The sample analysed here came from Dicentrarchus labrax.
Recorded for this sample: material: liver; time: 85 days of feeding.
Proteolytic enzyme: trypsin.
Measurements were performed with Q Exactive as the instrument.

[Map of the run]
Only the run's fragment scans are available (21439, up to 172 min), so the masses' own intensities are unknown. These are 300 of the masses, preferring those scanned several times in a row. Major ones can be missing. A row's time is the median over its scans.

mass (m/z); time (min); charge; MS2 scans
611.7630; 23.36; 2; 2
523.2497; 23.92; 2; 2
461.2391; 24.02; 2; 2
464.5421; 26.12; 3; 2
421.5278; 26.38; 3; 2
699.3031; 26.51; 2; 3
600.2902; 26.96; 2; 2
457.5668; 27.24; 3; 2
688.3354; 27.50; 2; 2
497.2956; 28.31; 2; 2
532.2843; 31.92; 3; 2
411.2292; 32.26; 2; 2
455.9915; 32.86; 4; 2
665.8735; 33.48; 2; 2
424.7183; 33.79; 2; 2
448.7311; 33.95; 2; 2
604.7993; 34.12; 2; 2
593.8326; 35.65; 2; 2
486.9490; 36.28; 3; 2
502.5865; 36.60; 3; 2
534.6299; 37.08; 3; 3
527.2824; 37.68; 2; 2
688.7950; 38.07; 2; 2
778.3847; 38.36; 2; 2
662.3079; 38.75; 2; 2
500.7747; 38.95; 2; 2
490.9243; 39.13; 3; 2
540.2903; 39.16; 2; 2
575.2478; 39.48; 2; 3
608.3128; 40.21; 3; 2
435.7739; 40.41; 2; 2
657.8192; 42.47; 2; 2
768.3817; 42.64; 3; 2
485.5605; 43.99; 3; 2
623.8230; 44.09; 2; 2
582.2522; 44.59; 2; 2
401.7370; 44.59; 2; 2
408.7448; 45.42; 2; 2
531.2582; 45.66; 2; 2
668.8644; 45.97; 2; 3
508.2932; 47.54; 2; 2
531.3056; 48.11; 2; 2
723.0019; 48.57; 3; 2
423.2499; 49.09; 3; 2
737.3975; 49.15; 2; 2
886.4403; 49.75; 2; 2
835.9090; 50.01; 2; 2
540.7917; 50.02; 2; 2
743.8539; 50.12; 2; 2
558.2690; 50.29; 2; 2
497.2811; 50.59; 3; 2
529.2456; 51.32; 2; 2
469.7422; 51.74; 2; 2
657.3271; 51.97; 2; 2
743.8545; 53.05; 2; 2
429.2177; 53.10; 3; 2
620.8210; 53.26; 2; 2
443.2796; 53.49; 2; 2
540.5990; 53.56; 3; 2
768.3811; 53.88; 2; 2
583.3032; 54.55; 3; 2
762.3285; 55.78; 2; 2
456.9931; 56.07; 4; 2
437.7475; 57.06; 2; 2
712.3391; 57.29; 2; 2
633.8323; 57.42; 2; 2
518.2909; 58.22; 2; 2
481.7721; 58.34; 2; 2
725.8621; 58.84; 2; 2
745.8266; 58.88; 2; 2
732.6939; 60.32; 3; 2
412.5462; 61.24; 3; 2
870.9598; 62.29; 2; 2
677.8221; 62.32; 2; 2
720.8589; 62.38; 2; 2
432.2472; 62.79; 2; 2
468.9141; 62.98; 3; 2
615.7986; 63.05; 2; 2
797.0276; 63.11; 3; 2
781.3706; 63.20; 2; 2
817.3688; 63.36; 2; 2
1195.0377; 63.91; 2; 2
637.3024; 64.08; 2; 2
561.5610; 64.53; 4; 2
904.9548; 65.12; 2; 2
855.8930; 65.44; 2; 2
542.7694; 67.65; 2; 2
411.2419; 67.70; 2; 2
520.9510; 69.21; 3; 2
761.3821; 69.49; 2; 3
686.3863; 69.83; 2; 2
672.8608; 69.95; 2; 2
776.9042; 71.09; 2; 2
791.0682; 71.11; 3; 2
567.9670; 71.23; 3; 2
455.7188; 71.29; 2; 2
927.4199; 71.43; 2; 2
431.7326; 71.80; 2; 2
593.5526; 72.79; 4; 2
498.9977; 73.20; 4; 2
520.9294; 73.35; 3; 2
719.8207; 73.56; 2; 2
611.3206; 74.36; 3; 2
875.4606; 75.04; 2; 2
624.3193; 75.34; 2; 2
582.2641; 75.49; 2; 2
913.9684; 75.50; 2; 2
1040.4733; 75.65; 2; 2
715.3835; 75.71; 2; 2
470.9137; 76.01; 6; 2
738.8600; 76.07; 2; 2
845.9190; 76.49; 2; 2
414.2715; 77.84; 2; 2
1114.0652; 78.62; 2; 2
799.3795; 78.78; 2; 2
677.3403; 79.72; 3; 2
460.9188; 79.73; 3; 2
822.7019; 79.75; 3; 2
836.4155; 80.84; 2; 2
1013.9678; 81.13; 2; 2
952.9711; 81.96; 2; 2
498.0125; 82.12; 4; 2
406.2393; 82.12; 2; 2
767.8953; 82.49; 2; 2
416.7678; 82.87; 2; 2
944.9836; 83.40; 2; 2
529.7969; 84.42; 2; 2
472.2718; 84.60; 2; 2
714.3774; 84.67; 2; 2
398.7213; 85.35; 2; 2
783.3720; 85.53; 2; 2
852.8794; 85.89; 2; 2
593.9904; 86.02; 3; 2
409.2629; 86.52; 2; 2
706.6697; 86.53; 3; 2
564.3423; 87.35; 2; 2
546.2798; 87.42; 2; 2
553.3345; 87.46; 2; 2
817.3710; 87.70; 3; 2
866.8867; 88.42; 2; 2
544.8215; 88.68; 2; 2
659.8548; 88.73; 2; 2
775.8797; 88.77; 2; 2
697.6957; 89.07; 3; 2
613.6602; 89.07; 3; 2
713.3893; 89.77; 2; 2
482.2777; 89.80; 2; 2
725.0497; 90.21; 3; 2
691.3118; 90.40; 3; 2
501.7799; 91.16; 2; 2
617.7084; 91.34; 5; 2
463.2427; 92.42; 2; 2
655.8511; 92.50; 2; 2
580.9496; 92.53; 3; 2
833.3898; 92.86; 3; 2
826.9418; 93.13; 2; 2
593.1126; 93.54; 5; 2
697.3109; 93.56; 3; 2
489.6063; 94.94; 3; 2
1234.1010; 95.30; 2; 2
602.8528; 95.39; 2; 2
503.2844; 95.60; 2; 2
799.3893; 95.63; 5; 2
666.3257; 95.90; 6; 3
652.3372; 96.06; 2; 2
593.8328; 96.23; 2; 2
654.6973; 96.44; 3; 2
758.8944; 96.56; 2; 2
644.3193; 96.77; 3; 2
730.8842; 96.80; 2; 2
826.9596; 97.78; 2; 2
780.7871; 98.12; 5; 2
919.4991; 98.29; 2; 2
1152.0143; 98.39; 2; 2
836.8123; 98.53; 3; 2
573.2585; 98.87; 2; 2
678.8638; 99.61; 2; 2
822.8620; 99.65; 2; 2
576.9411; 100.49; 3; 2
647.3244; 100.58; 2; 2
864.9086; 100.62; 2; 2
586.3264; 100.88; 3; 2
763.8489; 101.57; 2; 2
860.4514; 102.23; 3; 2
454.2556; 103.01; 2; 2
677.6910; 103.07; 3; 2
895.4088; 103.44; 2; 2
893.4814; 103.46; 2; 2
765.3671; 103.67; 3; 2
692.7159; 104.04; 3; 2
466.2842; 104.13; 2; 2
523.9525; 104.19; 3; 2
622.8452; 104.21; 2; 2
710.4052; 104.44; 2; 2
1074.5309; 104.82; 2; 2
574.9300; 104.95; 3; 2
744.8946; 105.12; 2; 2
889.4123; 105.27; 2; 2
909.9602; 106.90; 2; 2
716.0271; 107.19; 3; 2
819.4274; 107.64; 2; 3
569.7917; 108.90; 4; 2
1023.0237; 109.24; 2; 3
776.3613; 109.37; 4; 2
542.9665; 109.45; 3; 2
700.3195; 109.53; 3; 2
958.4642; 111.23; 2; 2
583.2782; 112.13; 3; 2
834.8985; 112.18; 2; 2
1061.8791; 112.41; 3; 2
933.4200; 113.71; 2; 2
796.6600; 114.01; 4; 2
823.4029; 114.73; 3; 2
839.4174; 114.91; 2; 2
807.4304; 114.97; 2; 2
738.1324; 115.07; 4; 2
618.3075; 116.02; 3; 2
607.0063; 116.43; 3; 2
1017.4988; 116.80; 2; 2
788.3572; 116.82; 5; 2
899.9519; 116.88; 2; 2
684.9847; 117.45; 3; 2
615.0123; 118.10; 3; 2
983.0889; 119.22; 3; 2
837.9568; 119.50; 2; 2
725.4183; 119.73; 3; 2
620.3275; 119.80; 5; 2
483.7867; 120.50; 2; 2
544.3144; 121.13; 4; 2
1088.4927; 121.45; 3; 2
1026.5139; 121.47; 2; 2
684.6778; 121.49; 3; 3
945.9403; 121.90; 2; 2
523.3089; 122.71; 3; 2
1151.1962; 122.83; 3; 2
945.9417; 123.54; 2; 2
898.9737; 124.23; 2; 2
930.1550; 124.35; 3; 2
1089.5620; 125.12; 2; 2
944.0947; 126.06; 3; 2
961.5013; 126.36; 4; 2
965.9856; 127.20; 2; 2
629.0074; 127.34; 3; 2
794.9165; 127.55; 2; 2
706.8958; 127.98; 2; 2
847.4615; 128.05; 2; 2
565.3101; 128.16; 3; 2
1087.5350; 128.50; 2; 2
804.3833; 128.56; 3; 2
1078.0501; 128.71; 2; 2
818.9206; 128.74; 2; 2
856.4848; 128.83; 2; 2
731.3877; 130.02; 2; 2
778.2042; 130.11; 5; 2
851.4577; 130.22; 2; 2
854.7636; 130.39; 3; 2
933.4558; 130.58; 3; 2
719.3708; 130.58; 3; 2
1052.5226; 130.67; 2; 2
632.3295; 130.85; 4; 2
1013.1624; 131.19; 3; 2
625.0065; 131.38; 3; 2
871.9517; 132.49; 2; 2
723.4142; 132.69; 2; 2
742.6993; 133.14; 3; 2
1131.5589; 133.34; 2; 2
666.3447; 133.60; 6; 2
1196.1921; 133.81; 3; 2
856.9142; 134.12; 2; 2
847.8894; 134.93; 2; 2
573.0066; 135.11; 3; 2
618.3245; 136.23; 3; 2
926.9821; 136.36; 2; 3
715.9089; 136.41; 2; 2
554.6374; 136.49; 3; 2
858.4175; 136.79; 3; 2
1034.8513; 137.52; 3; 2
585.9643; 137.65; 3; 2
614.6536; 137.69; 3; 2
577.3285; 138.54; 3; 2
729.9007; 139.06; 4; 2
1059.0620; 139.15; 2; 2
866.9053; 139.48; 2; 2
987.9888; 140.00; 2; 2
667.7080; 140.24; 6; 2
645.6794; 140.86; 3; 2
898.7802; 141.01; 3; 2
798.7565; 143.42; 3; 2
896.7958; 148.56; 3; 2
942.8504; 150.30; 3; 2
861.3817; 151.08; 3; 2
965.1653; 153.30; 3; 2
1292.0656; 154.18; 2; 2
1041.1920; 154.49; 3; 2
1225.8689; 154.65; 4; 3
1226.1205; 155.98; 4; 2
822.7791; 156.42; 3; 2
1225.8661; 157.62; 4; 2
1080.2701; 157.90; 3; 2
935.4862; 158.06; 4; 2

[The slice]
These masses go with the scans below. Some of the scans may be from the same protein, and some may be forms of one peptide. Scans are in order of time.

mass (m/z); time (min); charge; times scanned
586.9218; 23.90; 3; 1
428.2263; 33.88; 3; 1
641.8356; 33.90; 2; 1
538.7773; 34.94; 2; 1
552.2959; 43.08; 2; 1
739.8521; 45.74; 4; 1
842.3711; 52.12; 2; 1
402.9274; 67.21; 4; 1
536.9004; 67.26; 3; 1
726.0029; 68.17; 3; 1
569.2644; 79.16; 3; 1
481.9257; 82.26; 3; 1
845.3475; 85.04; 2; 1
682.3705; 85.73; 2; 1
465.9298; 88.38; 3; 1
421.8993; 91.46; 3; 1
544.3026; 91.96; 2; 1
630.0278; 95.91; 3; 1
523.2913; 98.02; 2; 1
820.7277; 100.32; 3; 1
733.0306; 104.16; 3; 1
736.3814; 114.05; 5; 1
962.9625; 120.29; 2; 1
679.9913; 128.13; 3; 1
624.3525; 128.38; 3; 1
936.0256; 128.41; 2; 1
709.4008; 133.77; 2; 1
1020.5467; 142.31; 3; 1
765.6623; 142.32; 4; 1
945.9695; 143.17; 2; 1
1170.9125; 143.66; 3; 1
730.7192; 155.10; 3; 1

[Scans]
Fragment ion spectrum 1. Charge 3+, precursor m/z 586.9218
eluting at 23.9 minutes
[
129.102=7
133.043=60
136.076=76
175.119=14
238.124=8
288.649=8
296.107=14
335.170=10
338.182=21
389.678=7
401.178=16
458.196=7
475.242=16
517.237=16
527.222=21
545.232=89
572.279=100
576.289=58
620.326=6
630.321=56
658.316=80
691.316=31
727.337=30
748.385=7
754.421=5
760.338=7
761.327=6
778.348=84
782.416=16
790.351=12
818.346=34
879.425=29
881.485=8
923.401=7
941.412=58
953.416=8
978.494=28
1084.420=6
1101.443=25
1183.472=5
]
Possible identities:
1. REDGSIC(cam)YSDTHYR, 0.99
From: alcohol dehydrogenase (NADP(+)) (akr1a1a, A0A8P4KB92)
Ions assigned: 133.043 -> imm. C(cam), 136.076 -> imm. Y, 175.119 -> y(1), 238.124 -> y(3) 2+, 288.649 -> y(4) 2+, 338.182 -> y(2), 389.678 -> y(6) 2+, 401.178 -> b(3), 458.196 -> b(4), 475.242 -> y(3), 517.237 -> a(5), 527.222 -> b(5)-H2O, 545.232 -> b(5), 576.289 -> y(4), 630.321 -> a(6), 658.316 -> b(6), 691.316 -> y(5), 760.338 -> y(6)-H2O, 761.327 -> y(6)-NH3, 778.348 -> y(6), 790.351 -> a(7), 818.346 -> b(7), 923.401 -> y(7)-H2O, 941.412 -> y(7), 1084.420 -> y(8)-NH3, 1101.443 -> y(8), 1183.472 -> b(10)
Likely co-fragmented peptide: REATNPLVMQEESKK [z=3] - 572.279 -> b(5), 620.326 -> y(5), 748.385 -> y(6), 782.416 -> b(7), 879.425 -> y(7), 881.485 -> b(8), 978.494 -> y(8)

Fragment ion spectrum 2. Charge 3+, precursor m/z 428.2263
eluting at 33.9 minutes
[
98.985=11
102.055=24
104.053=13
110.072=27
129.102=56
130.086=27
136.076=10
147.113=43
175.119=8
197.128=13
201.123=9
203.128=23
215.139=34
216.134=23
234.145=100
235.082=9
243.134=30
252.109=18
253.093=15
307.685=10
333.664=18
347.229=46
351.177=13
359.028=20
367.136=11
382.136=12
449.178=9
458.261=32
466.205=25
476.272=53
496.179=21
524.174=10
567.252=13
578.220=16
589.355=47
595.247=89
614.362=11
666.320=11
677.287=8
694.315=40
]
Possible identities:
1. VNHDEVLEISK, 0.99
From: Purine nucleoside phosphorylase (pnp4b, A0A8P4GNP7)
Ions assigned: 102.055 -> imm. E, 110.072 -> imm. H, 129.102 -> y(1)-H2O, 130.086 -> y(1)-NH3, 147.113 -> y(1), 201.123 -> internal-IS, 215.139 -> internal-LE-CO, 216.134 -> y(2)-H2O, 234.145 -> y(2), 243.134 -> internal-LE, 252.109 -> internal-NH, 253.093 -> internal-HD, 347.229 -> y(3), 351.177 -> b(3), 367.136 -> internal-NHD, 382.136 -> internal-HDE, 449.178 -> b(4)-NH3, 458.261 -> y(4)-H2O, 466.205 -> b(4), 476.272 -> y(4), 496.179 -> internal-NHDE, 567.252 -> a(5), 578.220 -> b(5)-NH3, 589.355 -> y(5), 595.247 -> b(5), 666.320 -> a(6), 677.287 -> b(6)-NH3, 694.315 -> b(6)

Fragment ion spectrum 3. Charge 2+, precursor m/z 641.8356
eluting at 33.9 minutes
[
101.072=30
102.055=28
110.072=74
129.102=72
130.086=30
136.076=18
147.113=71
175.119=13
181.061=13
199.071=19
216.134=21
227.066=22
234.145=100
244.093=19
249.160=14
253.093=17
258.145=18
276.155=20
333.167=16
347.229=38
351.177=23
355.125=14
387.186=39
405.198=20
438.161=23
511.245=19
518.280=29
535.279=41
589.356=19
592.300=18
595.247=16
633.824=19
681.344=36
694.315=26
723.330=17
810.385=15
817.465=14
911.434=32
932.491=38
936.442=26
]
Same neutral mass as scan 2, in a different charge state and at about the same time. The peaks in common include that scan's b(3), b(5), b(6), y(1), y(2), y(3) and y(5).
Possible identities:
1. VNHDEVLEISK, 0.99
From: Purine nucleoside phosphorylase (pnp4b, A0A8P4GNP7)
Ions assigned: 102.055 -> imm. E, 110.072 -> imm. H, 129.102 -> y(1)-H2O, 130.086 -> y(1)-NH3, 147.113 -> y(1), 216.134 -> y(2)-H2O, 234.145 -> y(2), 253.093 -> internal-HD, 333.167 -> b(3)-H2O, 347.229 -> y(3), 351.177 -> b(3), 535.279 -> y(9) 2+, 589.356 -> y(5), 592.300 -> y(10) 2+, 595.247 -> b(5), 694.315 -> b(6), 817.465 -> y(7), 932.491 -> y(8), 936.442 -> b(8)
Likely co-fragmented peptide: EDQTEYIEEK [z=2] - 276.155 -> y(2), 405.198 -> y(3), 518.280 -> y(4), 681.344 -> y(5), 810.385 -> y(6), 911.434 -> y(7)

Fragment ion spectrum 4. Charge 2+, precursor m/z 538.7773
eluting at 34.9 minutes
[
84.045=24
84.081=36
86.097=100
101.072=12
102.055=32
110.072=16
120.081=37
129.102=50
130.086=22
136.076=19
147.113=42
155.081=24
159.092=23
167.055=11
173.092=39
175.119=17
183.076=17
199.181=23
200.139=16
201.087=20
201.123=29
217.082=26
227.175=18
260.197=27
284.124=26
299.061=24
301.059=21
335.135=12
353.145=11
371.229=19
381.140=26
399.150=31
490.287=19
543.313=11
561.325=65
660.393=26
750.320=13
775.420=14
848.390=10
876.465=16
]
Possible identities:
1. EATDVATEIK, 0.99
From: Nucleolar protein 56 (nop56, A0A8C4IQB0)
Ions assigned: 84.045 -> imm. E-H2O, 84.081 -> imm. K-NH3, 86.097 -> imm. L/I, 102.055 -> a(1), 129.102 -> y(1)-H2O, 130.086 -> y(1)-NH3, 147.113 -> y(1), 173.092 -> a(2), 183.076 -> b(2)-H2O, 201.087 -> b(2), 217.082 -> internal-TD, 260.197 -> y(2), 284.124 -> b(3)-H2O, 371.229 -> y(3)-H2O, 399.150 -> b(4)-H2O, 490.287 -> y(4), 543.313 -> y(5)-H2O, 561.325 -> y(5), 660.393 -> y(6), 775.420 -> y(7), 876.465 -> y(8)

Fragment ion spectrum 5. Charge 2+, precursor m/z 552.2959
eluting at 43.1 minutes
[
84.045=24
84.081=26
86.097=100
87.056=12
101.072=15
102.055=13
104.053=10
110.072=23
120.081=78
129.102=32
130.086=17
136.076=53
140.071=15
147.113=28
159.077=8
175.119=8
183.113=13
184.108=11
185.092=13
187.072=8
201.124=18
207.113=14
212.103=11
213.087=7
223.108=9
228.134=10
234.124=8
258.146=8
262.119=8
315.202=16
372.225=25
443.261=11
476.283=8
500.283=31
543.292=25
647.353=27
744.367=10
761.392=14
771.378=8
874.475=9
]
Possible identities:
1. QTINFGAGPAK, 0.99
From: Phosphoserine aminotransferase (psat1, A0A8C4NIY0)
Ions assigned: 84.045 -> imm. Q-NH3, 84.081 -> imm. K-NH3, 86.097 -> imm. L/I, 87.056 -> imm. N, 101.072 -> a(1), 120.081 -> imm. F, 129.102 -> y(1)-H2O, 130.086 -> y(1)-NH3, 147.113 -> y(1), 201.124 -> y(2)-NH3, 212.103 -> b(2)-H2O, 213.087 -> b(2)-NH3, 228.134 -> internal-IN, 234.124 -> internal-NF-CO, 262.119 -> internal-NF, 315.202 -> y(3), 372.225 -> y(4), 443.261 -> y(5), 500.283 -> y(6), 543.292 -> precursor-H2O 2+, 647.353 -> y(7), 744.367 -> y(8)-NH3, 761.392 -> y(8), 771.378 -> b(8)-H2O, 874.475 -> y(9)

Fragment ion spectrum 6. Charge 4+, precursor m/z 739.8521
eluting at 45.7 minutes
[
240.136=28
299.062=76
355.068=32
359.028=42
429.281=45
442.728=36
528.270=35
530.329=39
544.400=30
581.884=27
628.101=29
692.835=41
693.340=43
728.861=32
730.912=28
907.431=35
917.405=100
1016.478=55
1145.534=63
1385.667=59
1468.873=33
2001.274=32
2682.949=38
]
Possible identities:
1. KQAAEEMEVQVEEAPAAENGAEDTPGKK, 0.90
From: Nucleolar protein 56 (nop56, A0A8C4IQB0)
Ions assigned: 240.136 -> b(2)-NH3, 429.281 -> y(4), 442.728 -> y(9)-H2O 2+, 528.270 -> b(5), 530.329 -> y(5), 692.835 -> y(14) 2+, 693.340 -> y(14) 2+ 13C, 917.405 -> b(8), 1016.478 -> b(9), 1145.534 -> y(11)

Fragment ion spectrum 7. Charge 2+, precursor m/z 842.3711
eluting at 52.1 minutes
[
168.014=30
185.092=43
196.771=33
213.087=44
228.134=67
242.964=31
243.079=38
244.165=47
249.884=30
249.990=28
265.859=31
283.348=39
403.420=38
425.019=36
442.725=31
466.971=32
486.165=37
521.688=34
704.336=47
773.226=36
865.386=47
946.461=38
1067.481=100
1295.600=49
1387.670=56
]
Possible identities:
1. EMQDLSEFC(cam)GDKPK, 0.90
From: PAT complex subunit CCDC47 (ccdc47, A0A8C4EVU1)
Ions assigned: 243.079 -> b(2)-H2O, 244.165 -> y(2), 486.165 -> b(4)-H2O, 704.336 -> y(6), 1067.481 -> y(9), 1295.600 -> y(11)

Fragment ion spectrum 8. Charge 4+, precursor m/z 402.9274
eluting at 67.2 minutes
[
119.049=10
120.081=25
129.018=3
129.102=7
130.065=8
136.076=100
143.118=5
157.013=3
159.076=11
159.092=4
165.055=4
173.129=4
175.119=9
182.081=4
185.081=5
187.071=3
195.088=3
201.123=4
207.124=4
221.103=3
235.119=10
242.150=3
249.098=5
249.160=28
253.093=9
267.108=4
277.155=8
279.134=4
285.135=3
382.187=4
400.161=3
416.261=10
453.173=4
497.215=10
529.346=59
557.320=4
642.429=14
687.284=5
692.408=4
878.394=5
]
Possible identities:
1. DAEHPHFPFHDPY, 0.90
From: alcohol dehydrogenase (NADP(+)) (akr1a1a, A0A8P4KB92)
Ions assigned: 120.081 -> imm. F, 136.076 -> imm. Y, 159.076 -> a(2), 182.081 -> y(1), 187.071 -> b(2), 279.134 -> y(2), 382.187 -> internal-PHF, 400.161 -> internal-FHD, 453.173 -> b(4), 497.215 -> internal-PFHD, 687.284 -> b(6)

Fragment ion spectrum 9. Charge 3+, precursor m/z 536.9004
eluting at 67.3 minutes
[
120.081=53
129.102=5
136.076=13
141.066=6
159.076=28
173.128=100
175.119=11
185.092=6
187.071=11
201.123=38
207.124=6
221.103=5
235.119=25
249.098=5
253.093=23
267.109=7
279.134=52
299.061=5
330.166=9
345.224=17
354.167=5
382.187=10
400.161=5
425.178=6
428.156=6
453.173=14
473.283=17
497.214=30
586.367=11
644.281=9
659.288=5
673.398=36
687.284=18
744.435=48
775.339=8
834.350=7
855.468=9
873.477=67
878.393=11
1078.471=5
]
Same neutral mass as scan 8, in a different charge state and at about the same time. The peaks in common include that scan's b(2), b(4), b(6) and y(2).
Possible identities:
1. DAEHPHFPFHDPY, 0.99
From: alcohol dehydrogenase (NADP(+)) (akr1a1a, A0A8P4KB92)
Ions assigned: 120.081 -> imm. F, 136.076 -> imm. Y, 159.076 -> a(2), 187.071 -> b(2), 279.134 -> y(2), 382.187 -> internal-PHF, 400.161 -> internal-FHD, 425.178 -> a(4), 453.173 -> b(4), 497.214 -> internal-PFHD, 659.288 -> a(6), 687.284 -> b(6), 775.339 -> y(6), 834.350 -> b(7), 1078.471 -> b(9)

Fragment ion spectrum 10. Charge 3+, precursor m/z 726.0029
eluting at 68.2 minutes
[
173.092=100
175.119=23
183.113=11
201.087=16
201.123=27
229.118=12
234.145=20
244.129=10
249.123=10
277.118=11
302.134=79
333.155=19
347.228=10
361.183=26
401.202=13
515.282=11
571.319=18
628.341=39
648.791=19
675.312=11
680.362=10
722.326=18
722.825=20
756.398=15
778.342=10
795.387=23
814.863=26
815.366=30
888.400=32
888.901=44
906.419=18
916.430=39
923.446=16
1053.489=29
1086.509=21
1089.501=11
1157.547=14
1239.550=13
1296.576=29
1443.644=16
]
Possible identities:
1. TAEVFGQFGGEHC(cam)QGPIGER, 0.99
From: Complement component C9 (A0A8C4F532)
Ions assigned: 173.092 -> b(2), 175.119 -> y(1), 201.087 -> internal-AE, 201.123 -> internal-EV-CO, 229.118 -> internal-EV, 302.134 -> b(3), 333.155 -> internal-FGQ, 361.183 -> y(3), 401.202 -> b(4), 571.319 -> y(5), 628.341 -> y(6), 648.791 -> y(12) 2+, 722.326 -> y(13) 2+, 722.825 -> y(13) 2+ 13C, 756.398 -> y(7), 814.863 -> y(15) 2+, 815.366 -> y(15) 2+ 13C, 888.400 -> y(16) 2+, 888.901 -> y(16) 2+ 13C, 916.430 -> y(8), 1053.489 -> y(9), 1239.550 -> y(11), 1296.576 -> y(12), 1443.644 -> y(13)

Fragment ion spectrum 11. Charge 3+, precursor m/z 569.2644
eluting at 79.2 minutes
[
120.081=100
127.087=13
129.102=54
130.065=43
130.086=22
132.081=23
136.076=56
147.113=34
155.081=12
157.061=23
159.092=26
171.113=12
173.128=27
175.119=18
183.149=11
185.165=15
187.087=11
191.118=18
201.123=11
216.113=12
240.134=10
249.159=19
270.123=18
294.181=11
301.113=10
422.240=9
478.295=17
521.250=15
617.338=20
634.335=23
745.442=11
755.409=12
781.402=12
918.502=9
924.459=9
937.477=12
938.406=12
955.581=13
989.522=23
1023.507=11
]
Possible identities:
1. EWGPSC(cam)PHSFVGAFK, 0.90
From: Chromosome 1 open reading frame 50 (cunh1orf50, E6ZGA2)
Ions assigned: 120.081 -> imm. F, 129.102 -> y(1)-H2O, 130.086 -> y(1)-NH3, 147.113 -> y(1), 159.092 -> imm. W, 294.181 -> y(2), 422.240 -> y(4), 755.409 -> y(7), 989.522 -> y(9)

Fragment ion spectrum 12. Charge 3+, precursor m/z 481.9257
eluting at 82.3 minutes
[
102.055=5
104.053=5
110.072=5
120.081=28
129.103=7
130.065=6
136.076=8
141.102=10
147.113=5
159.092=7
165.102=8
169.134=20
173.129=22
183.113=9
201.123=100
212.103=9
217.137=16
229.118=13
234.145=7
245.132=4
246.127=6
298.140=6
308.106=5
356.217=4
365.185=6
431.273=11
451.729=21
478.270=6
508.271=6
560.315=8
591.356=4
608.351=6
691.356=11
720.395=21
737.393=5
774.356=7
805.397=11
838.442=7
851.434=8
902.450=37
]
Possible identities:
1. DLSLLPNMEAGRK, 0.99
From: Regulator of microtubule dynamics protein 1 (FAM82B, E6ZI84)
Ions assigned: 102.055 -> imm. E, 104.053 -> imm. M, 129.103 -> y(1)-H2O, 147.113 -> y(1), 201.123 -> a(2), 212.103 -> internal-PN, 229.118 -> b(2), 298.140 -> b(3)-H2O, 431.273 -> y(4), 451.729 -> y(8) 2+, 508.271 -> y(9) 2+, 560.315 -> y(5), 691.356 -> y(6), 805.397 -> y(7), 902.450 -> y(8)
Likely co-fragmented peptide: LMEILMSK [z=2] - 234.145 -> y(2), 245.132 -> b(2), 365.185 -> y(3), 478.270 -> y(4), 591.356 -> y(5), 720.395 -> y(6), 851.434 -> y(7)

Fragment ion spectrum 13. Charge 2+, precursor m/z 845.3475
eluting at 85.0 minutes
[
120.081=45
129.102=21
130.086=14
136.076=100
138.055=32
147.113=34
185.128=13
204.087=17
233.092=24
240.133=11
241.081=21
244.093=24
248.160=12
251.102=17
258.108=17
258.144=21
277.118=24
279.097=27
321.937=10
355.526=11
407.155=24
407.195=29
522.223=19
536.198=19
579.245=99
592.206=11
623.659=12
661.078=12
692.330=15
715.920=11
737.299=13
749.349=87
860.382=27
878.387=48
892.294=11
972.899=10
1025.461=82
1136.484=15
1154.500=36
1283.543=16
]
Possible identities:
1. YDQEEFEGIGDMEK, 0.99
From: PAT complex subunit CCDC47 (ccdc47, A0A8C4EVU1)
Ions assigned: 120.081 -> imm. F, 129.102 -> y(1)-H2O, 130.086 -> y(1)-NH3, 136.076 -> imm. Y, 147.113 -> y(1), 244.093 -> internal-DQ, 251.102 -> a(2), 258.108 -> internal-QE, 258.144 -> y(2)-H2O, 277.118 -> internal-EF, 279.097 -> b(2), 407.155 -> b(3), 407.195 -> y(3), 522.223 -> y(4), 536.198 -> b(4), 579.245 -> y(5), 692.330 -> y(6), 749.349 -> y(7), 860.382 -> y(8)-H2O, 878.387 -> y(8), 1025.461 -> y(9), 1136.484 -> y(10)-H2O, 1154.500 -> y(10), 1283.543 -> y(11)

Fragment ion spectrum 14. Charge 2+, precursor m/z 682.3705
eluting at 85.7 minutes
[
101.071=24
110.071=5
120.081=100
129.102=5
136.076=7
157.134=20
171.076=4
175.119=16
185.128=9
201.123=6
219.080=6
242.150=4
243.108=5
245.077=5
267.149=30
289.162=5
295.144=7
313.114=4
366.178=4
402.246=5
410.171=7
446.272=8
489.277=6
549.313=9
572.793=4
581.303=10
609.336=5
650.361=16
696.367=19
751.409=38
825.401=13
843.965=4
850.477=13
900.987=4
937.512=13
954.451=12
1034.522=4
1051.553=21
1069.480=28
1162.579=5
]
Possible identities:
1. ALQNSVTTFLNR, 0.99
From: Hepatocyte growth factor-regulated tyrosine kinase substrate (hgs, A0A8C4GGU6)
Ions assigned: 101.071 -> imm. Q, 120.081 -> imm. F, 157.134 -> a(2), 175.119 -> y(1), 185.128 -> b(2), 201.123 -> internal-VT, 242.150 -> internal-LQ, 243.108 -> internal-QN, 289.162 -> y(2), 402.246 -> y(3), 549.313 -> y(4), 581.303 -> y(10)-H2O 2+, 650.361 -> y(5), 696.367 -> b(7)-H2O, 751.409 -> y(6), 850.477 -> y(7), 937.512 -> y(8), 1034.522 -> y(9)-NH3, 1051.553 -> y(9), 1162.579 -> y(10)-NH3
Likely co-fragmented peptide: FFDEESYSALR [z=2] - 295.144 -> b(2), 410.171 -> b(3), 446.272 -> y(4), 609.336 -> y(5), 954.451 -> y(8), 1069.480 -> y(9)

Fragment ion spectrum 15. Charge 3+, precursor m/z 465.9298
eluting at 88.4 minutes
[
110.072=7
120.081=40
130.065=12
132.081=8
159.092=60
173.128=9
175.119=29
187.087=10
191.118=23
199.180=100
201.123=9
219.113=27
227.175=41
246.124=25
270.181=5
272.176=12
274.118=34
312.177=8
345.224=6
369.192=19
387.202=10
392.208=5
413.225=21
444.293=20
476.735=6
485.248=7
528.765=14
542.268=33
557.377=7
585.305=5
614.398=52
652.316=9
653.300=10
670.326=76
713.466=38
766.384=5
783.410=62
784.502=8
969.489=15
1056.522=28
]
Possible identities:
1. ILISWLQETHR, 0.99
From: AB hydrolase-1 domain-containing protein (ephx2, A0A8C4DTQ7)
Ions assigned: 110.072 -> imm. H, 159.092 -> imm. W, 173.128 -> internal-IS-CO, 175.119 -> y(1), 199.180 -> a(2), 201.123 -> internal-IS, 227.175 -> b(2), 246.124 -> internal-SW-CO, 274.118 -> internal-SW, 312.177 -> y(2), 369.192 -> internal-ISW-H2O, 387.202 -> internal-ISW, 392.208 -> y(6) 2+, 413.225 -> y(3), 476.735 -> y(7)-NH3 2+, 485.248 -> y(7) 2+, 528.765 -> y(8) 2+, 542.268 -> y(4), 585.305 -> y(9) 2+, 652.316 -> y(5)-H2O, 653.300 -> y(5)-NH3, 670.326 -> y(5), 766.384 -> y(6)-NH3, 783.410 -> y(6), 969.489 -> y(7), 1056.522 -> y(8)
Likely co-fragmented peptide: FAVGIVIGR [z=2] - 219.113 -> b(2), 345.224 -> y(3), 444.293 -> y(4), 557.377 -> y(5), 614.398 -> y(6), 713.466 -> y(7), 784.502 -> y(8)

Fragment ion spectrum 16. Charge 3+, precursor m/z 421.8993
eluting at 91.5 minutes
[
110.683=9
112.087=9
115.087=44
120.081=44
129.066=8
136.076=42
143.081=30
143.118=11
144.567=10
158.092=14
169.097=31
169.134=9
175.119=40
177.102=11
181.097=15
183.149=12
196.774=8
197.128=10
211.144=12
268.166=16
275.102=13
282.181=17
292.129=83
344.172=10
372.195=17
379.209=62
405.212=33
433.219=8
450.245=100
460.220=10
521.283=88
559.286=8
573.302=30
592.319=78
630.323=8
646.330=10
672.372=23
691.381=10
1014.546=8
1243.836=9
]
Possible identities:
1. YQIPAVAAAGFR, 0.99
From: AB hydrolase-1 domain-containing protein (ephx2, A0A8C4DTQ7)
Ions assigned: 112.087 -> imm. R-NH3, 115.087 -> internal-AA-CO, 120.081 -> imm. F, 129.066 -> internal-AG, 136.076 -> imm. Y, 143.081 -> internal-AA, 158.092 -> y(1)-NH3, 169.097 -> internal-PA, 175.119 -> y(1), 183.149 -> internal-IP-CO, 211.144 -> internal-IP, 268.166 -> internal-PAV, 275.102 -> b(2)-NH3, 282.181 -> internal-IPA, 292.129 -> b(2), 379.209 -> y(3), 405.212 -> b(3), 433.219 -> y(4)-NH3, 450.245 -> y(4), 521.283 -> y(5), 573.302 -> b(5), 592.319 -> y(6), 672.372 -> b(6), 691.381 -> y(7)

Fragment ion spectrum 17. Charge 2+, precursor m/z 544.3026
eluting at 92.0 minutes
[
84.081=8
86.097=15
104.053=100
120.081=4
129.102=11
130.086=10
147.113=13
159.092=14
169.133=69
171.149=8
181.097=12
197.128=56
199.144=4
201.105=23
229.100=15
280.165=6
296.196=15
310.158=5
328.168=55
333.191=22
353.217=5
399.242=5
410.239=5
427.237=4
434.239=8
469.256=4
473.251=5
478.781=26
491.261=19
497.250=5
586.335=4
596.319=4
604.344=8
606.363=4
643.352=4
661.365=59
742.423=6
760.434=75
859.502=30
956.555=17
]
Possible identities:
1. MPVVGLGTWK, 0.99
From: alcohol dehydrogenase (NADP(+)) (akr1a1a, A0A8P4KB92)
Ions assigned: 84.081 -> imm. K-NH3, 86.097 -> imm. L/I, 104.053 -> imm. M, 129.102 -> y(1)-H2O, 130.086 -> y(1)-NH3, 147.113 -> y(1), 159.092 -> imm. W, 169.133 -> internal-PV-CO, 171.149 -> internal-VV-CO, 197.128 -> internal-PV, 199.144 -> internal-VV, 201.105 -> a(2), 229.100 -> b(2), 296.196 -> internal-PVV, 310.158 -> b(3)-H2O, 328.168 -> b(3), 333.191 -> y(2), 353.217 -> internal-PVVG, 399.242 -> a(4), 427.237 -> b(4), 434.239 -> y(3), 473.251 -> y(4)-H2O, 478.781 -> y(9) 2+, 491.261 -> y(4), 586.335 -> y(5)-H2O, 604.344 -> y(5), 643.352 -> y(6)-H2O, 661.365 -> y(6), 742.423 -> y(7)-H2O, 760.434 -> y(7), 859.502 -> y(8), 956.555 -> y(9)

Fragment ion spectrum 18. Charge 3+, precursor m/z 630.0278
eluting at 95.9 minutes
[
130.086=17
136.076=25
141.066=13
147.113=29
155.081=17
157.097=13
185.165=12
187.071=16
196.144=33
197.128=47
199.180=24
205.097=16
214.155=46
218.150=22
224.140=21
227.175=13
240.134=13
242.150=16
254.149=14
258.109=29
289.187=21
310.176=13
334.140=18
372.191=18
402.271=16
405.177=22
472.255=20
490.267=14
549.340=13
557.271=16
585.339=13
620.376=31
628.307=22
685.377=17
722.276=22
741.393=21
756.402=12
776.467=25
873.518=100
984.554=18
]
Possible identities:
1. QLFGEAIKQPGVAFIAAK, 0.99
From: Cathepsin D (ctsd, A0A8C4I4Q0)
Ions assigned: 130.086 -> y(1)-NH3, 147.113 -> y(1), 155.081 -> internal-PG, 157.097 -> internal-GV, 187.071 -> internal-GE, 205.097 -> internal-FG, 214.155 -> a(2), 218.150 -> y(2), 224.140 -> b(2)-H2O, 242.150 -> b(2), 254.149 -> internal-PGV, 258.109 -> internal-GEA, 289.187 -> y(3), 334.140 -> internal-FGE, 372.191 -> b(3)-NH3, 402.271 -> y(4), 405.177 -> internal-FGEA, 472.255 -> internal-PGVAF, 549.340 -> y(5), 557.271 -> b(5)-H2O, 585.339 -> internal-PGVAFI, 620.376 -> y(6), 628.307 -> b(6)-H2O, 741.393 -> b(7)-H2O, 776.467 -> y(8), 873.518 -> y(9), 984.554 -> y(10)-NH3

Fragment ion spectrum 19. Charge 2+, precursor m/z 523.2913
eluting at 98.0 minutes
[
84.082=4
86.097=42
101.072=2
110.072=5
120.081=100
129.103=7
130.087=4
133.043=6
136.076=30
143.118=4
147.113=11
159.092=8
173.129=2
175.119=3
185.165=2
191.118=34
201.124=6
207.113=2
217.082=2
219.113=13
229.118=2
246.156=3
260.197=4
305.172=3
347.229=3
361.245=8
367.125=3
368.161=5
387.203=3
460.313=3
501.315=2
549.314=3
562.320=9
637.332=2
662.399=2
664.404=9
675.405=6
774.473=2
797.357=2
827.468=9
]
Possible identities:
1. FAYGFVTLK, 0.99
From: Beta-galactosidase (glb1l, A0A8C4DAQ0)
Ions assigned: 84.082 -> imm. K-NH3, 86.097 -> imm. L/I, 120.081 -> imm. F, 129.103 -> y(1)-H2O, 130.087 -> y(1)-NH3, 136.076 -> imm. Y, 147.113 -> y(1), 173.129 -> internal-VT-CO, 191.118 -> a(2), 201.124 -> internal-VT, 219.113 -> b(2), 260.197 -> y(2), 361.245 -> y(3), 368.161 -> internal-YGF, 460.313 -> y(4), 664.404 -> y(6), 827.468 -> y(7)

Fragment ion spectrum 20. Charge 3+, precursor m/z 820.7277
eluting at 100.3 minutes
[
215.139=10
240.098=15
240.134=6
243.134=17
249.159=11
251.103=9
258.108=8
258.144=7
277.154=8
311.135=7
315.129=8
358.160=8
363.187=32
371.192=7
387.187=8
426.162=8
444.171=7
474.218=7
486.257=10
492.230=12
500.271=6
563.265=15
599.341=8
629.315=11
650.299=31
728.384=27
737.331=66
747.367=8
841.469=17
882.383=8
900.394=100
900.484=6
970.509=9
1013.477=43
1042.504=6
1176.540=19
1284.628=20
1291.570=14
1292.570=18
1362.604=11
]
Possible identities:
1. LEKEEVLEQADYLYSSAESEK, 0.99
From: Regulator of microtubule dynamics protein 1 (FAM82B, E6ZI84)
Ions assigned: 215.139 -> a(2), 240.098 -> internal-EQ-H2O, 243.134 -> b(2), 249.159 -> internal-YL-CO, 251.103 -> internal-YS, 258.108 -> internal-EQ, 258.144 -> y(2)-H2O, 277.154 -> internal-YL, 315.129 -> internal-QAD, 358.160 -> internal-EEV, 363.187 -> y(3), 371.192 -> internal-LEQ, 387.187 -> internal-EKE, 444.171 -> internal-EQAD, 474.218 -> y(4)-H2O, 486.257 -> internal-KEEV, 492.230 -> y(4), 500.271 -> b(4), 563.265 -> y(5), 629.315 -> b(5), 650.299 -> y(6), 728.384 -> b(6), 737.331 -> y(7), 841.469 -> b(7), 882.383 -> y(8)-H2O, 900.394 -> y(8), 970.509 -> b(8), 1013.477 -> y(9), 1176.540 -> y(10), 1284.628 -> b(11), 1291.570 -> y(11), 1292.570 -> y(11) 13C, 1362.604 -> y(12)

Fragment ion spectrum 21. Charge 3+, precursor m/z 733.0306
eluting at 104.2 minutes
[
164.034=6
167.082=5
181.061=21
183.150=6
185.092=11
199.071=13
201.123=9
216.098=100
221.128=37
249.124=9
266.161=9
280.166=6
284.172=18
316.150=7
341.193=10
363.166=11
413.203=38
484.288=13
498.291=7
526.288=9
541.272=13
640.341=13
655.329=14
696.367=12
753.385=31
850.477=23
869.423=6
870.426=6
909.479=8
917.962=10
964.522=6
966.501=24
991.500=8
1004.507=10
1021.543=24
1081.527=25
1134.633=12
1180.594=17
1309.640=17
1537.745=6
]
Possible identities:
1. SQFPSLDIEVDGGVGPDSIHK, 0.99
From: Ribulose-phosphate 3-epimerase (rpe, A0A8C4P0E6)
Ions assigned: 167.082 -> internal-PS-H2O, 185.092 -> internal-PS, 199.071 -> b(2)-NH3, 201.123 -> internal-SL, 216.098 -> b(2), 266.161 -> y(2)-H2O, 284.172 -> y(2), 316.150 -> internal-SLD, 363.166 -> b(3), 413.203 -> internal-PSLD, 484.288 -> y(4), 526.288 -> internal-PSLDI, 541.272 -> y(11) 2+, 655.329 -> y(13) 2+, 696.367 -> y(6), 753.385 -> y(7), 909.479 -> y(9), 917.962 -> y(18) 2+, 966.501 -> y(10), 991.500 -> y(19) 2+, 1081.527 -> y(11), 1180.594 -> y(12), 1309.640 -> y(13), 1537.745 -> y(15)

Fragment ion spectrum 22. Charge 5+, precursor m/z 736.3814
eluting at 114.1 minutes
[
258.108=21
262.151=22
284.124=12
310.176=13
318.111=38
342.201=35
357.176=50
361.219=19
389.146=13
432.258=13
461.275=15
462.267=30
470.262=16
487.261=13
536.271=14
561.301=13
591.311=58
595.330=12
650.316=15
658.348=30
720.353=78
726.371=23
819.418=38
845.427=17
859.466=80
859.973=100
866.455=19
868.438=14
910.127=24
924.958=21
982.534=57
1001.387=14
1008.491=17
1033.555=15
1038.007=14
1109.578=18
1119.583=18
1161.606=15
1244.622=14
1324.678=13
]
Possible identities:
1. LRNPNTEQNDRLPWNVGVLHYQTLVEETVSR, 0.90
From: Complement component C9 (A0A8C4F532)
Ions assigned: 262.151 -> y(2), 342.201 -> internal-LVE, 361.219 -> y(3), 462.267 -> y(4), 591.311 -> y(5), 595.330 -> b(5), 720.353 -> y(6), 726.371 -> b(12) 2+, 819.418 -> y(7), 924.958 -> b(15) 2+, 1033.555 -> y(9), 1161.606 -> y(10), 1324.678 -> y(11)

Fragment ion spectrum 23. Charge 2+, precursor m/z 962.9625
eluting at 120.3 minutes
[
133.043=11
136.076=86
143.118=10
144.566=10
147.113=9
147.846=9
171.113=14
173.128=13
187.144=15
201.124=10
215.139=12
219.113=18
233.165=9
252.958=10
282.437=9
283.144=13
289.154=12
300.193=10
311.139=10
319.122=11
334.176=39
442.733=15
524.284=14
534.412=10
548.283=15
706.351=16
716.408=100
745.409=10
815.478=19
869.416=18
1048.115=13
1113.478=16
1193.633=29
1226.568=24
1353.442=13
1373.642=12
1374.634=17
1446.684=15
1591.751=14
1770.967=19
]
Possible identities:
1. GIYFAFLEDYGTHYTK, 0.99
From: Complement component C9 (A0A8C4F532)
Ions assigned: 136.076 -> imm. Y, 143.118 -> a(2), 147.113 -> y(1), 171.113 -> b(2), 334.176 -> b(3), 548.283 -> y(4), 706.351 -> y(6), 869.416 -> y(7), 1113.478 -> y(9), 1226.568 -> y(10), 1373.642 -> y(11), 1374.634 -> y(11) 13C, 1591.751 -> y(13)

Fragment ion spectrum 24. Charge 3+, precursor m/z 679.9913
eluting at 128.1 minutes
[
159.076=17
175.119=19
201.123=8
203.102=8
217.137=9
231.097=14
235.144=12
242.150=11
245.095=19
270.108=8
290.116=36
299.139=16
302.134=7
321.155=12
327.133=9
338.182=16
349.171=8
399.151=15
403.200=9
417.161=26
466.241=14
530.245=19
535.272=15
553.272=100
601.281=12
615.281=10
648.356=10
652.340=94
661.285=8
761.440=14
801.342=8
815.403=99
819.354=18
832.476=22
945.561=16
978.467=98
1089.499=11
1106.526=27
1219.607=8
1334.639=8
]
Possible identities:
1. SAMLTEADLQYYVSQYR, 0.99
From: AB hydrolase-1 domain-containing protein (ephx2, A0A8C4DTQ7)
Ions assigned: 159.076 -> b(2), 175.119 -> y(1), 203.102 -> internal-TE-CO, 231.097 -> internal-TE, 242.150 -> internal-LQ, 290.116 -> b(3), 299.139 -> internal-YY-CO, 302.134 -> internal-TEA, 321.155 -> y(2)-NH3, 327.133 -> internal-YY, 338.182 -> y(2), 403.200 -> b(4), 417.161 -> internal-TEAD, 466.241 -> y(3), 553.272 -> y(4), 615.281 -> b(6)-H2O, 652.340 -> y(5), 801.342 -> b(8)-H2O, 815.403 -> y(6), 819.354 -> b(8), 978.467 -> y(7), 1089.499 -> y(8)-NH3, 1106.526 -> y(8), 1219.607 -> y(9), 1334.639 -> y(10)

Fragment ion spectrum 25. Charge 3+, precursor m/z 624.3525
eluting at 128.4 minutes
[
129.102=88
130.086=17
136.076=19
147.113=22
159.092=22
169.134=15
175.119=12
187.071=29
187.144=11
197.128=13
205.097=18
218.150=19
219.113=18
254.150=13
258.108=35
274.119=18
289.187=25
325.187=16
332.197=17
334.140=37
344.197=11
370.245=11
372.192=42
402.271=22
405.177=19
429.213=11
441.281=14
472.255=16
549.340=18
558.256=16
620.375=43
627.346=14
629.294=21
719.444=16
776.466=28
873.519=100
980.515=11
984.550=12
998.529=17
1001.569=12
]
Relative to scan 18, the neutral mass is about 17.03 Da lighter. The peaks in common include scan 18's y(1), y(2), y(3), y(4), y(5), y(6), y(8) and y(9).
Possible identities:
1. (pyro)-QLFGEAIKQPGVAFIAAK, 0.99
From: Cathepsin D (ctsd, A0A8C4I4Q0)
Ions assigned: 129.102 -> y(1)-H2O, 130.086 -> y(1)-NH3, 147.113 -> y(1), 187.071 -> internal-GE, 197.128 -> a(2), 205.097 -> internal-FG, 218.150 -> y(2), 219.113 -> internal-AF, 254.150 -> internal-PGV, 258.108 -> internal-GEA, 289.187 -> y(3), 325.187 -> internal-PGVA, 332.197 -> internal-AFI, 334.140 -> internal-FGE, 344.197 -> a(3), 370.245 -> internal-IKQ, 372.192 -> b(3), 402.271 -> y(4), 405.177 -> internal-FGEA, 429.213 -> b(4), 441.281 -> internal-AIKQ, 472.255 -> internal-PGVAF, 549.340 -> y(5), 558.256 -> b(5), 620.375 -> y(6), 629.294 -> b(6), 719.444 -> y(7), 776.466 -> y(8), 873.519 -> y(9), 980.515 -> b(9)-H2O, 984.550 -> y(10)-NH3, 998.529 -> b(9), 1001.569 -> y(10)

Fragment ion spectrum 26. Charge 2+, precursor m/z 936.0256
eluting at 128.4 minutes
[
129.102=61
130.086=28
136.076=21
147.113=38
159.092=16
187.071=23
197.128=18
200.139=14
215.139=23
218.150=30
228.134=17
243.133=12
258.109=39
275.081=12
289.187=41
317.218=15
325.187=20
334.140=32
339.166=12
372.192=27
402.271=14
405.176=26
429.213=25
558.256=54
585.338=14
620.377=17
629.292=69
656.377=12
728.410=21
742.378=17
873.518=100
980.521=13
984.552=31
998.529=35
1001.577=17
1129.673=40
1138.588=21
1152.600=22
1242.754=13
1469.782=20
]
Same neutral mass as scan 25, in a different charge state and at about the same time. Shared peaks include that scan's b(9), y(1), y(2), y(3), y(4), y(6), y(9) and y(10).
Possible identities:
1. (pyro)-QLFGEAIKQPGVAFIAAK, 0.99
From: Cathepsin D (ctsd, A0A8C4I4Q0)
Ions assigned: 129.102 -> y(1)-H2O, 130.086 -> y(1)-NH3, 147.113 -> y(1), 187.071 -> internal-GE, 197.128 -> a(2), 200.139 -> y(2)-H2O, 218.150 -> y(2), 228.134 -> internal-GVA, 258.109 -> internal-GEA, 289.187 -> y(3), 325.187 -> internal-PGVA, 334.140 -> internal-FGE, 372.192 -> b(3), 402.271 -> y(4), 405.176 -> internal-FGEA, 429.213 -> b(4), 558.256 -> b(5), 585.338 -> internal-PGVAFI, 620.377 -> y(6), 629.292 -> b(6), 742.378 -> b(7), 873.518 -> y(9), 980.521 -> b(9)-H2O, 984.552 -> y(10)-NH3, 998.529 -> b(9), 1001.577 -> y(10), 1129.673 -> y(11), 1152.600 -> b(11), 1242.754 -> y(12), 1469.782 -> b(14)

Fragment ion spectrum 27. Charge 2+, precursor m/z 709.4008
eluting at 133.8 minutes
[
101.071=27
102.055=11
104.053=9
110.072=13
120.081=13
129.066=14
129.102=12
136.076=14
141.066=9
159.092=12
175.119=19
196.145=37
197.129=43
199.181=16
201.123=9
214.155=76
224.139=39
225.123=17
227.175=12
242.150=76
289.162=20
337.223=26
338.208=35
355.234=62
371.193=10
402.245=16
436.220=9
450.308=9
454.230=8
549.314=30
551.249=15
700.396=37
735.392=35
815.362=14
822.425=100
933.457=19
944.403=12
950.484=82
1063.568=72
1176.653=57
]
Possible identities:
1. QLLLQSWFINR, 0.99
From: ATP synthase subunit a (ATP6, A0A0A7BWL5)
Ions assigned: 101.071 -> a(1), 120.081 -> imm. F, 159.092 -> imm. W, 175.119 -> y(1), 199.181 -> internal-LL-CO, 214.155 -> a(2), 224.139 -> b(2)-H2O, 225.123 -> b(2)-NH3, 227.175 -> internal-LL, 242.150 -> b(2), 289.162 -> y(2), 337.223 -> b(3)-H2O, 338.208 -> b(3)-NH3, 355.234 -> b(3), 402.245 -> y(3), 450.308 -> b(4)-H2O, 549.314 -> y(4), 700.396 -> precursor-H2O 2+, 735.392 -> y(5), 822.425 -> y(6), 933.457 -> y(7)-NH3, 950.484 -> y(7), 1063.568 -> y(8), 1176.653 -> y(9)

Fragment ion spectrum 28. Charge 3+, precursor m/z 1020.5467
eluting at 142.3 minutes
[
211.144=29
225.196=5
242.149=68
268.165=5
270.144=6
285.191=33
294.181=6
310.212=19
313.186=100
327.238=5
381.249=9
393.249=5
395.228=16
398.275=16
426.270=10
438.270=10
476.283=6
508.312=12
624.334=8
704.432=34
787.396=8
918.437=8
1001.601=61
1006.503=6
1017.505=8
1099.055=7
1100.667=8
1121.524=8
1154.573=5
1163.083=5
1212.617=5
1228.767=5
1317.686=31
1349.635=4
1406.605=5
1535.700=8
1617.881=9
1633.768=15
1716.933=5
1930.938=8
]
Possible identities:
1. AIGAIPLVQGEYMVNC(cam)DKVPSLPVITFK, 0.99
From: Cathepsin D (ctsd, A0A8C4I4Q0)
Ions assigned: 211.144 -> internal-IP, 242.149 -> b(3), 285.191 -> a(4), 294.181 -> y(2), 310.212 -> internal-PLV, 313.186 -> b(4), 395.228 -> y(3), 398.275 -> a(5), 426.270 -> b(5), 438.270 -> internal-PLVQ, 508.312 -> y(4), 624.334 -> internal-PLVQGE, 704.432 -> y(6), 1001.601 -> y(9), 1099.055 -> y(19) 2+, 1100.667 -> y(10), 1154.573 -> y(20)-NH3 2+, 1163.083 -> y(20) 2+, 1212.617 -> y(21) 2+, 1228.767 -> y(11), 1317.686 -> y(23) 2+, 1716.933 -> y(15)
Likely co-fragmented peptide: LSLELGGKNPALIFADADLDQC(cam)IETTVR [z=3] - 476.283 -> y(4), 1006.503 -> y(8), 1121.524 -> y(9), 1349.635 -> y(11), 1535.700 -> y(13)

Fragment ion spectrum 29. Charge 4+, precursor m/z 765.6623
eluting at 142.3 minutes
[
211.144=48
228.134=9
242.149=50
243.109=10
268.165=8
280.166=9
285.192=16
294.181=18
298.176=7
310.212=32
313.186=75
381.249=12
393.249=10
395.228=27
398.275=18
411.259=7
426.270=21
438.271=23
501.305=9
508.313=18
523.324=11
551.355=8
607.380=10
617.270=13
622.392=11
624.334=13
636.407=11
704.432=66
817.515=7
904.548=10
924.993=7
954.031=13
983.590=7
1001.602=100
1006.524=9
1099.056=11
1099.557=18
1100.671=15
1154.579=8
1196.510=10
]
Same neutral mass as scan 28, at another charge and at about the same time. Shared peaks include that scan's b(5), y(2), y(3), y(4), y(6), y(9), y(10) and y(19) 2+.
Possible identities:
1. AIGAIPLVQGEYMVNC(cam)DKVPSLPVITFK, 0.99
From: Cathepsin D (ctsd, A0A8C4I4Q0)
Ions assigned: 211.144 -> internal-IP, 228.134 -> internal-VQ, 242.149 -> b(3), 280.166 -> internal-PSL-H2O, 285.192 -> a(4), 294.181 -> y(2), 298.176 -> internal-PSL, 310.212 -> internal-PLV, 313.186 -> b(4), 395.228 -> y(3), 398.275 -> a(5), 411.259 -> internal-PVIT, 426.270 -> b(5), 438.271 -> internal-PLVQ, 501.305 -> y(9) 2+, 508.313 -> y(4), 523.324 -> b(6), 607.380 -> y(5), 624.334 -> internal-PLVQGE, 636.407 -> b(7), 704.432 -> y(6), 817.515 -> y(7), 904.548 -> y(8), 983.590 -> y(9)-H2O, 1001.602 -> y(9), 1099.056 -> y(19) 2+, 1099.557 -> y(19) 2+ 13C, 1100.671 -> y(10), 1154.579 -> y(20)-NH3 2+

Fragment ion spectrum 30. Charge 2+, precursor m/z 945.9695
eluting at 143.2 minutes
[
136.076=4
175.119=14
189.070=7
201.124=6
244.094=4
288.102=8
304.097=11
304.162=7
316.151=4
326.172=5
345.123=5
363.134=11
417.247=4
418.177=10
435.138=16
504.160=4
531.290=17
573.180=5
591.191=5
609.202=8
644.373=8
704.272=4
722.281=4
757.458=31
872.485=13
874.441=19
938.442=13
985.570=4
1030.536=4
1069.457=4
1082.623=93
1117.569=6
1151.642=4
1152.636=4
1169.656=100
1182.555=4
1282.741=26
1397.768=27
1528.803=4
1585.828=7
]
Possible identities:
1. SSMGMDISPIDLINIER, 0.99
From: Nucleolar protein 56 (nop56, A0A8C4IQB0)
Ions assigned: 175.119 -> y(1), 189.070 -> internal-MG, 201.124 -> internal-IS, 288.102 -> b(3)-H2O, 304.097 -> internal-GMD, 304.162 -> y(2), 316.151 -> internal-DIS, 326.172 -> internal-PID, 345.123 -> b(4)-H2O, 363.134 -> b(4), 417.247 -> y(3), 435.138 -> internal-MGMD, 531.290 -> y(4), 591.191 -> b(6)-H2O, 609.202 -> b(6), 644.373 -> y(5), 704.272 -> b(7)-H2O, 722.281 -> b(7), 757.458 -> y(6), 872.485 -> y(7), 985.570 -> y(8), 1082.623 -> y(9), 1151.642 -> y(10)-H2O, 1152.636 -> y(10)-NH3, 1169.656 -> y(10), 1282.741 -> y(11), 1397.768 -> y(12), 1528.803 -> y(13), 1585.828 -> y(14)

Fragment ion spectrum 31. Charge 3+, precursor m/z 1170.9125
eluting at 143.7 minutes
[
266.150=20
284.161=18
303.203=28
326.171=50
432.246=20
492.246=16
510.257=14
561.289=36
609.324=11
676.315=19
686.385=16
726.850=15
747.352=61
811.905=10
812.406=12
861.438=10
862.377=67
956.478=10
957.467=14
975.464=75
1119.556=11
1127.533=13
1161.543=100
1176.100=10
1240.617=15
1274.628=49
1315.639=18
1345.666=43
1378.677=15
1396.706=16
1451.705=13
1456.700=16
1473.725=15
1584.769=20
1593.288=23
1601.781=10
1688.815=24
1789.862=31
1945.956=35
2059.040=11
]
Possible identities:
1. VPEPSVFSC(cam)ALQHLGVTSQQALWLDADEEGVK, 0.99
From: AB hydrolase-1 domain-containing protein (ephx2, A0A8C4DTQ7)
Ions assigned: 266.150 -> internal-PSV-H2O, 284.161 -> internal-PSV, 303.203 -> y(3), 326.171 -> b(3), 432.246 -> y(4), 492.246 -> b(5)-H2O, 510.257 -> b(5), 561.289 -> y(5), 609.324 -> b(6), 676.315 -> y(6), 726.850 -> b(13) 2+, 747.352 -> y(7), 811.905 -> b(15) 2+, 812.406 -> b(15) 2+ 13C, 861.438 -> b(16) 2+, 862.377 -> y(8), 975.464 -> y(9), 1161.543 -> y(10), 1274.628 -> y(11), 1315.639 -> b(12), 1345.666 -> y(12), 1451.705 -> y(26) 2+, 1456.700 -> y(13)-NH3, 1473.725 -> y(13), 1584.769 -> y(14)-NH3, 1593.288 -> y(29) 2+, 1601.781 -> y(14), 1688.815 -> y(15), 1789.862 -> y(16), 1945.956 -> y(18), 2059.040 -> y(19)

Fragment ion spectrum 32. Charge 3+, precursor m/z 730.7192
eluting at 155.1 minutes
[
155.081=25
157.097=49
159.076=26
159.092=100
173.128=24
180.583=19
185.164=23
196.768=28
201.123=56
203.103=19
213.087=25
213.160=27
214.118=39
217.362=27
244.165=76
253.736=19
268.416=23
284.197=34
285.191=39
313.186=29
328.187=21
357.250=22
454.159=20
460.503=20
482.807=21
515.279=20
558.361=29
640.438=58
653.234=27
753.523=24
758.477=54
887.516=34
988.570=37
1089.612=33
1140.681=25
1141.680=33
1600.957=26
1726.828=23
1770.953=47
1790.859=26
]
Possible identities:
1. SADTDYVQAVSNWLAVLLPK, 0.90
From: Beta-galactosidase (glb1l, A0A8C4DAQ0)
Ions assigned: 159.076 -> b(2), 159.092 -> imm. W, 244.165 -> y(2), 284.197 -> internal-LAV, 357.250 -> y(3), 640.438 -> y(6), 653.234 -> b(6), 753.523 -> y(7), 1140.681 -> y(10), 1141.680 -> y(10) 13C

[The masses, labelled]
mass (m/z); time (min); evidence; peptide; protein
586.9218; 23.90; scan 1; REDGSIC(cam)YSDTHYR; akr1a1a
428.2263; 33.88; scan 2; VNHDEVLEISK; pnp4b
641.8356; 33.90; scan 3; VNHDEVLEISK; pnp4b
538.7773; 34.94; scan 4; EATDVATEIK; nop56
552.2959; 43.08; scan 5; QTINFGAGPAK; psat1
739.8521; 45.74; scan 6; KQAAEEMEVQVEEAPAAENGAEDTPGKK; nop56
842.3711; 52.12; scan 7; EMQDLSEFC(cam)GDKPK; ccdc47
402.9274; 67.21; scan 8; DAEHPHFPFHDPY; akr1a1a
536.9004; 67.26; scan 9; DAEHPHFPFHDPY; akr1a1a
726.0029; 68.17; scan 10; TAEVFGQFGGEHC(cam)QGPIGER; Complement component C9 (A0A8C4F532)
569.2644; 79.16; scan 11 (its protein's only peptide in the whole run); EWGPSC(cam)PHSFVGAFK; cunh1orf50 (rests on one peptide)
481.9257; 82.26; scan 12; DLSLLPNMEAGRK; FAM82B
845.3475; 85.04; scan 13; YDQEEFEGIGDMEK; ccdc47
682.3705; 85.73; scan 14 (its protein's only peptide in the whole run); ALQNSVTTFLNR; hgs (rests on one peptide)
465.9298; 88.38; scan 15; ILISWLQETHR; ephx2
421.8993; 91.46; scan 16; YQIPAVAAAGFR; ephx2
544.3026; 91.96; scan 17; MPVVGLGTWK; akr1a1a
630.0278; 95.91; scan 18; QLFGEAIKQPGVAFIAAK; ctsd
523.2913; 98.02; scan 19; FAYGFVTLK; glb1l
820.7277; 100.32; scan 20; LEKEEVLEQADYLYSSAESEK; FAM82B
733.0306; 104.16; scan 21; SQFPSLDIEVDGGVGPDSIHK; rpe
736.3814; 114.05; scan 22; LRNPNTEQNDRLPWNVGVLHYQTLVEETVSR; Complement component C9 (A0A8C4F532)
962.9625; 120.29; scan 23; GIYFAFLEDYGTHYTK; Complement component C9 (A0A8C4F532)
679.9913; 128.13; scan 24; SAMLTEADLQYYVSQYR; ephx2
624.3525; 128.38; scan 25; (pyro)-QLFGEAIKQPGVAFIAAK; ctsd
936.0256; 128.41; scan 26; (pyro)-QLFGEAIKQPGVAFIAAK; ctsd
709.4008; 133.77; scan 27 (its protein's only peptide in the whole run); QLLLQSWFINR; ATP6 (rests on one peptide)
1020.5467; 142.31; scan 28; AIGAIPLVQGEYMVNC(cam)DKVPSLPVITFK; ctsd
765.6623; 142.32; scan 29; AIGAIPLVQGEYMVNC(cam)DKVPSLPVITFK; ctsd
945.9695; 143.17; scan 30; SSMGMDISPIDLINIER; nop56
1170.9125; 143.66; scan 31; VPEPSVFSC(cam)ALQHLGVTSQQALWLDADEEGVK; ephx2
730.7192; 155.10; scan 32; SADTDYVQAVSNWLAVLLPK; glb1l

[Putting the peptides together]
- Scans 1, 8, 9 and 17: 3 peptides of alcohol dehydrogenase (NADP(+)) (akr1a1a, A0A8P4KB92). These scans cover residues 17-26, 131-144 and 316-328 of its 328 residues.
- Scans 4, 6 and 30: 3 peptides of Nucleolar protein 56 (nop56, A0A8C4IQB0). These scans cover residues 251-267, 428-437 and 485-512 of its 576 residues.
- Scans 7 and 13: 2 peptides of PAT complex subunit CCDC47 (ccdc47, A0A8C4EVU1). These scans cover residues 127-140 and 304-317 of its 512 residues.
- Scans 10, 22 and 23: 3 peptides of Complement component C9 (A0A8C4F532). These scans cover residues 121-140, 241-271 and 385-400 of its 654 residues.
- Scans 12 and 20: 2 peptides of Regulator of microtubule dynamics protein 1 (FAM82B, E6ZI84). These scans cover residues 82-102 and 128-140 of its 312 residues.
- Scans 15, 16, 24 and 31: 4 peptides of AB hydrolase-1 domain-containing protein (ephx2, A0A8C4DTQ7). These scans cover residues 160-191, 275-286, 442-458 and 540-550 of its 561 residues.
- Scans 18, 25, 26, 28 and 29: 2 peptides of Cathepsin D (ctsd, A0A8C4I4Q0). These scans cover residues 166-183 and 303-330 of its 399 residues.
- Scans 19 and 32: 2 peptides of Beta-galactosidase (glb1l, A0A8C4DAQ0). These scans cover residues 144-163 and 369-377 of its 637 residues.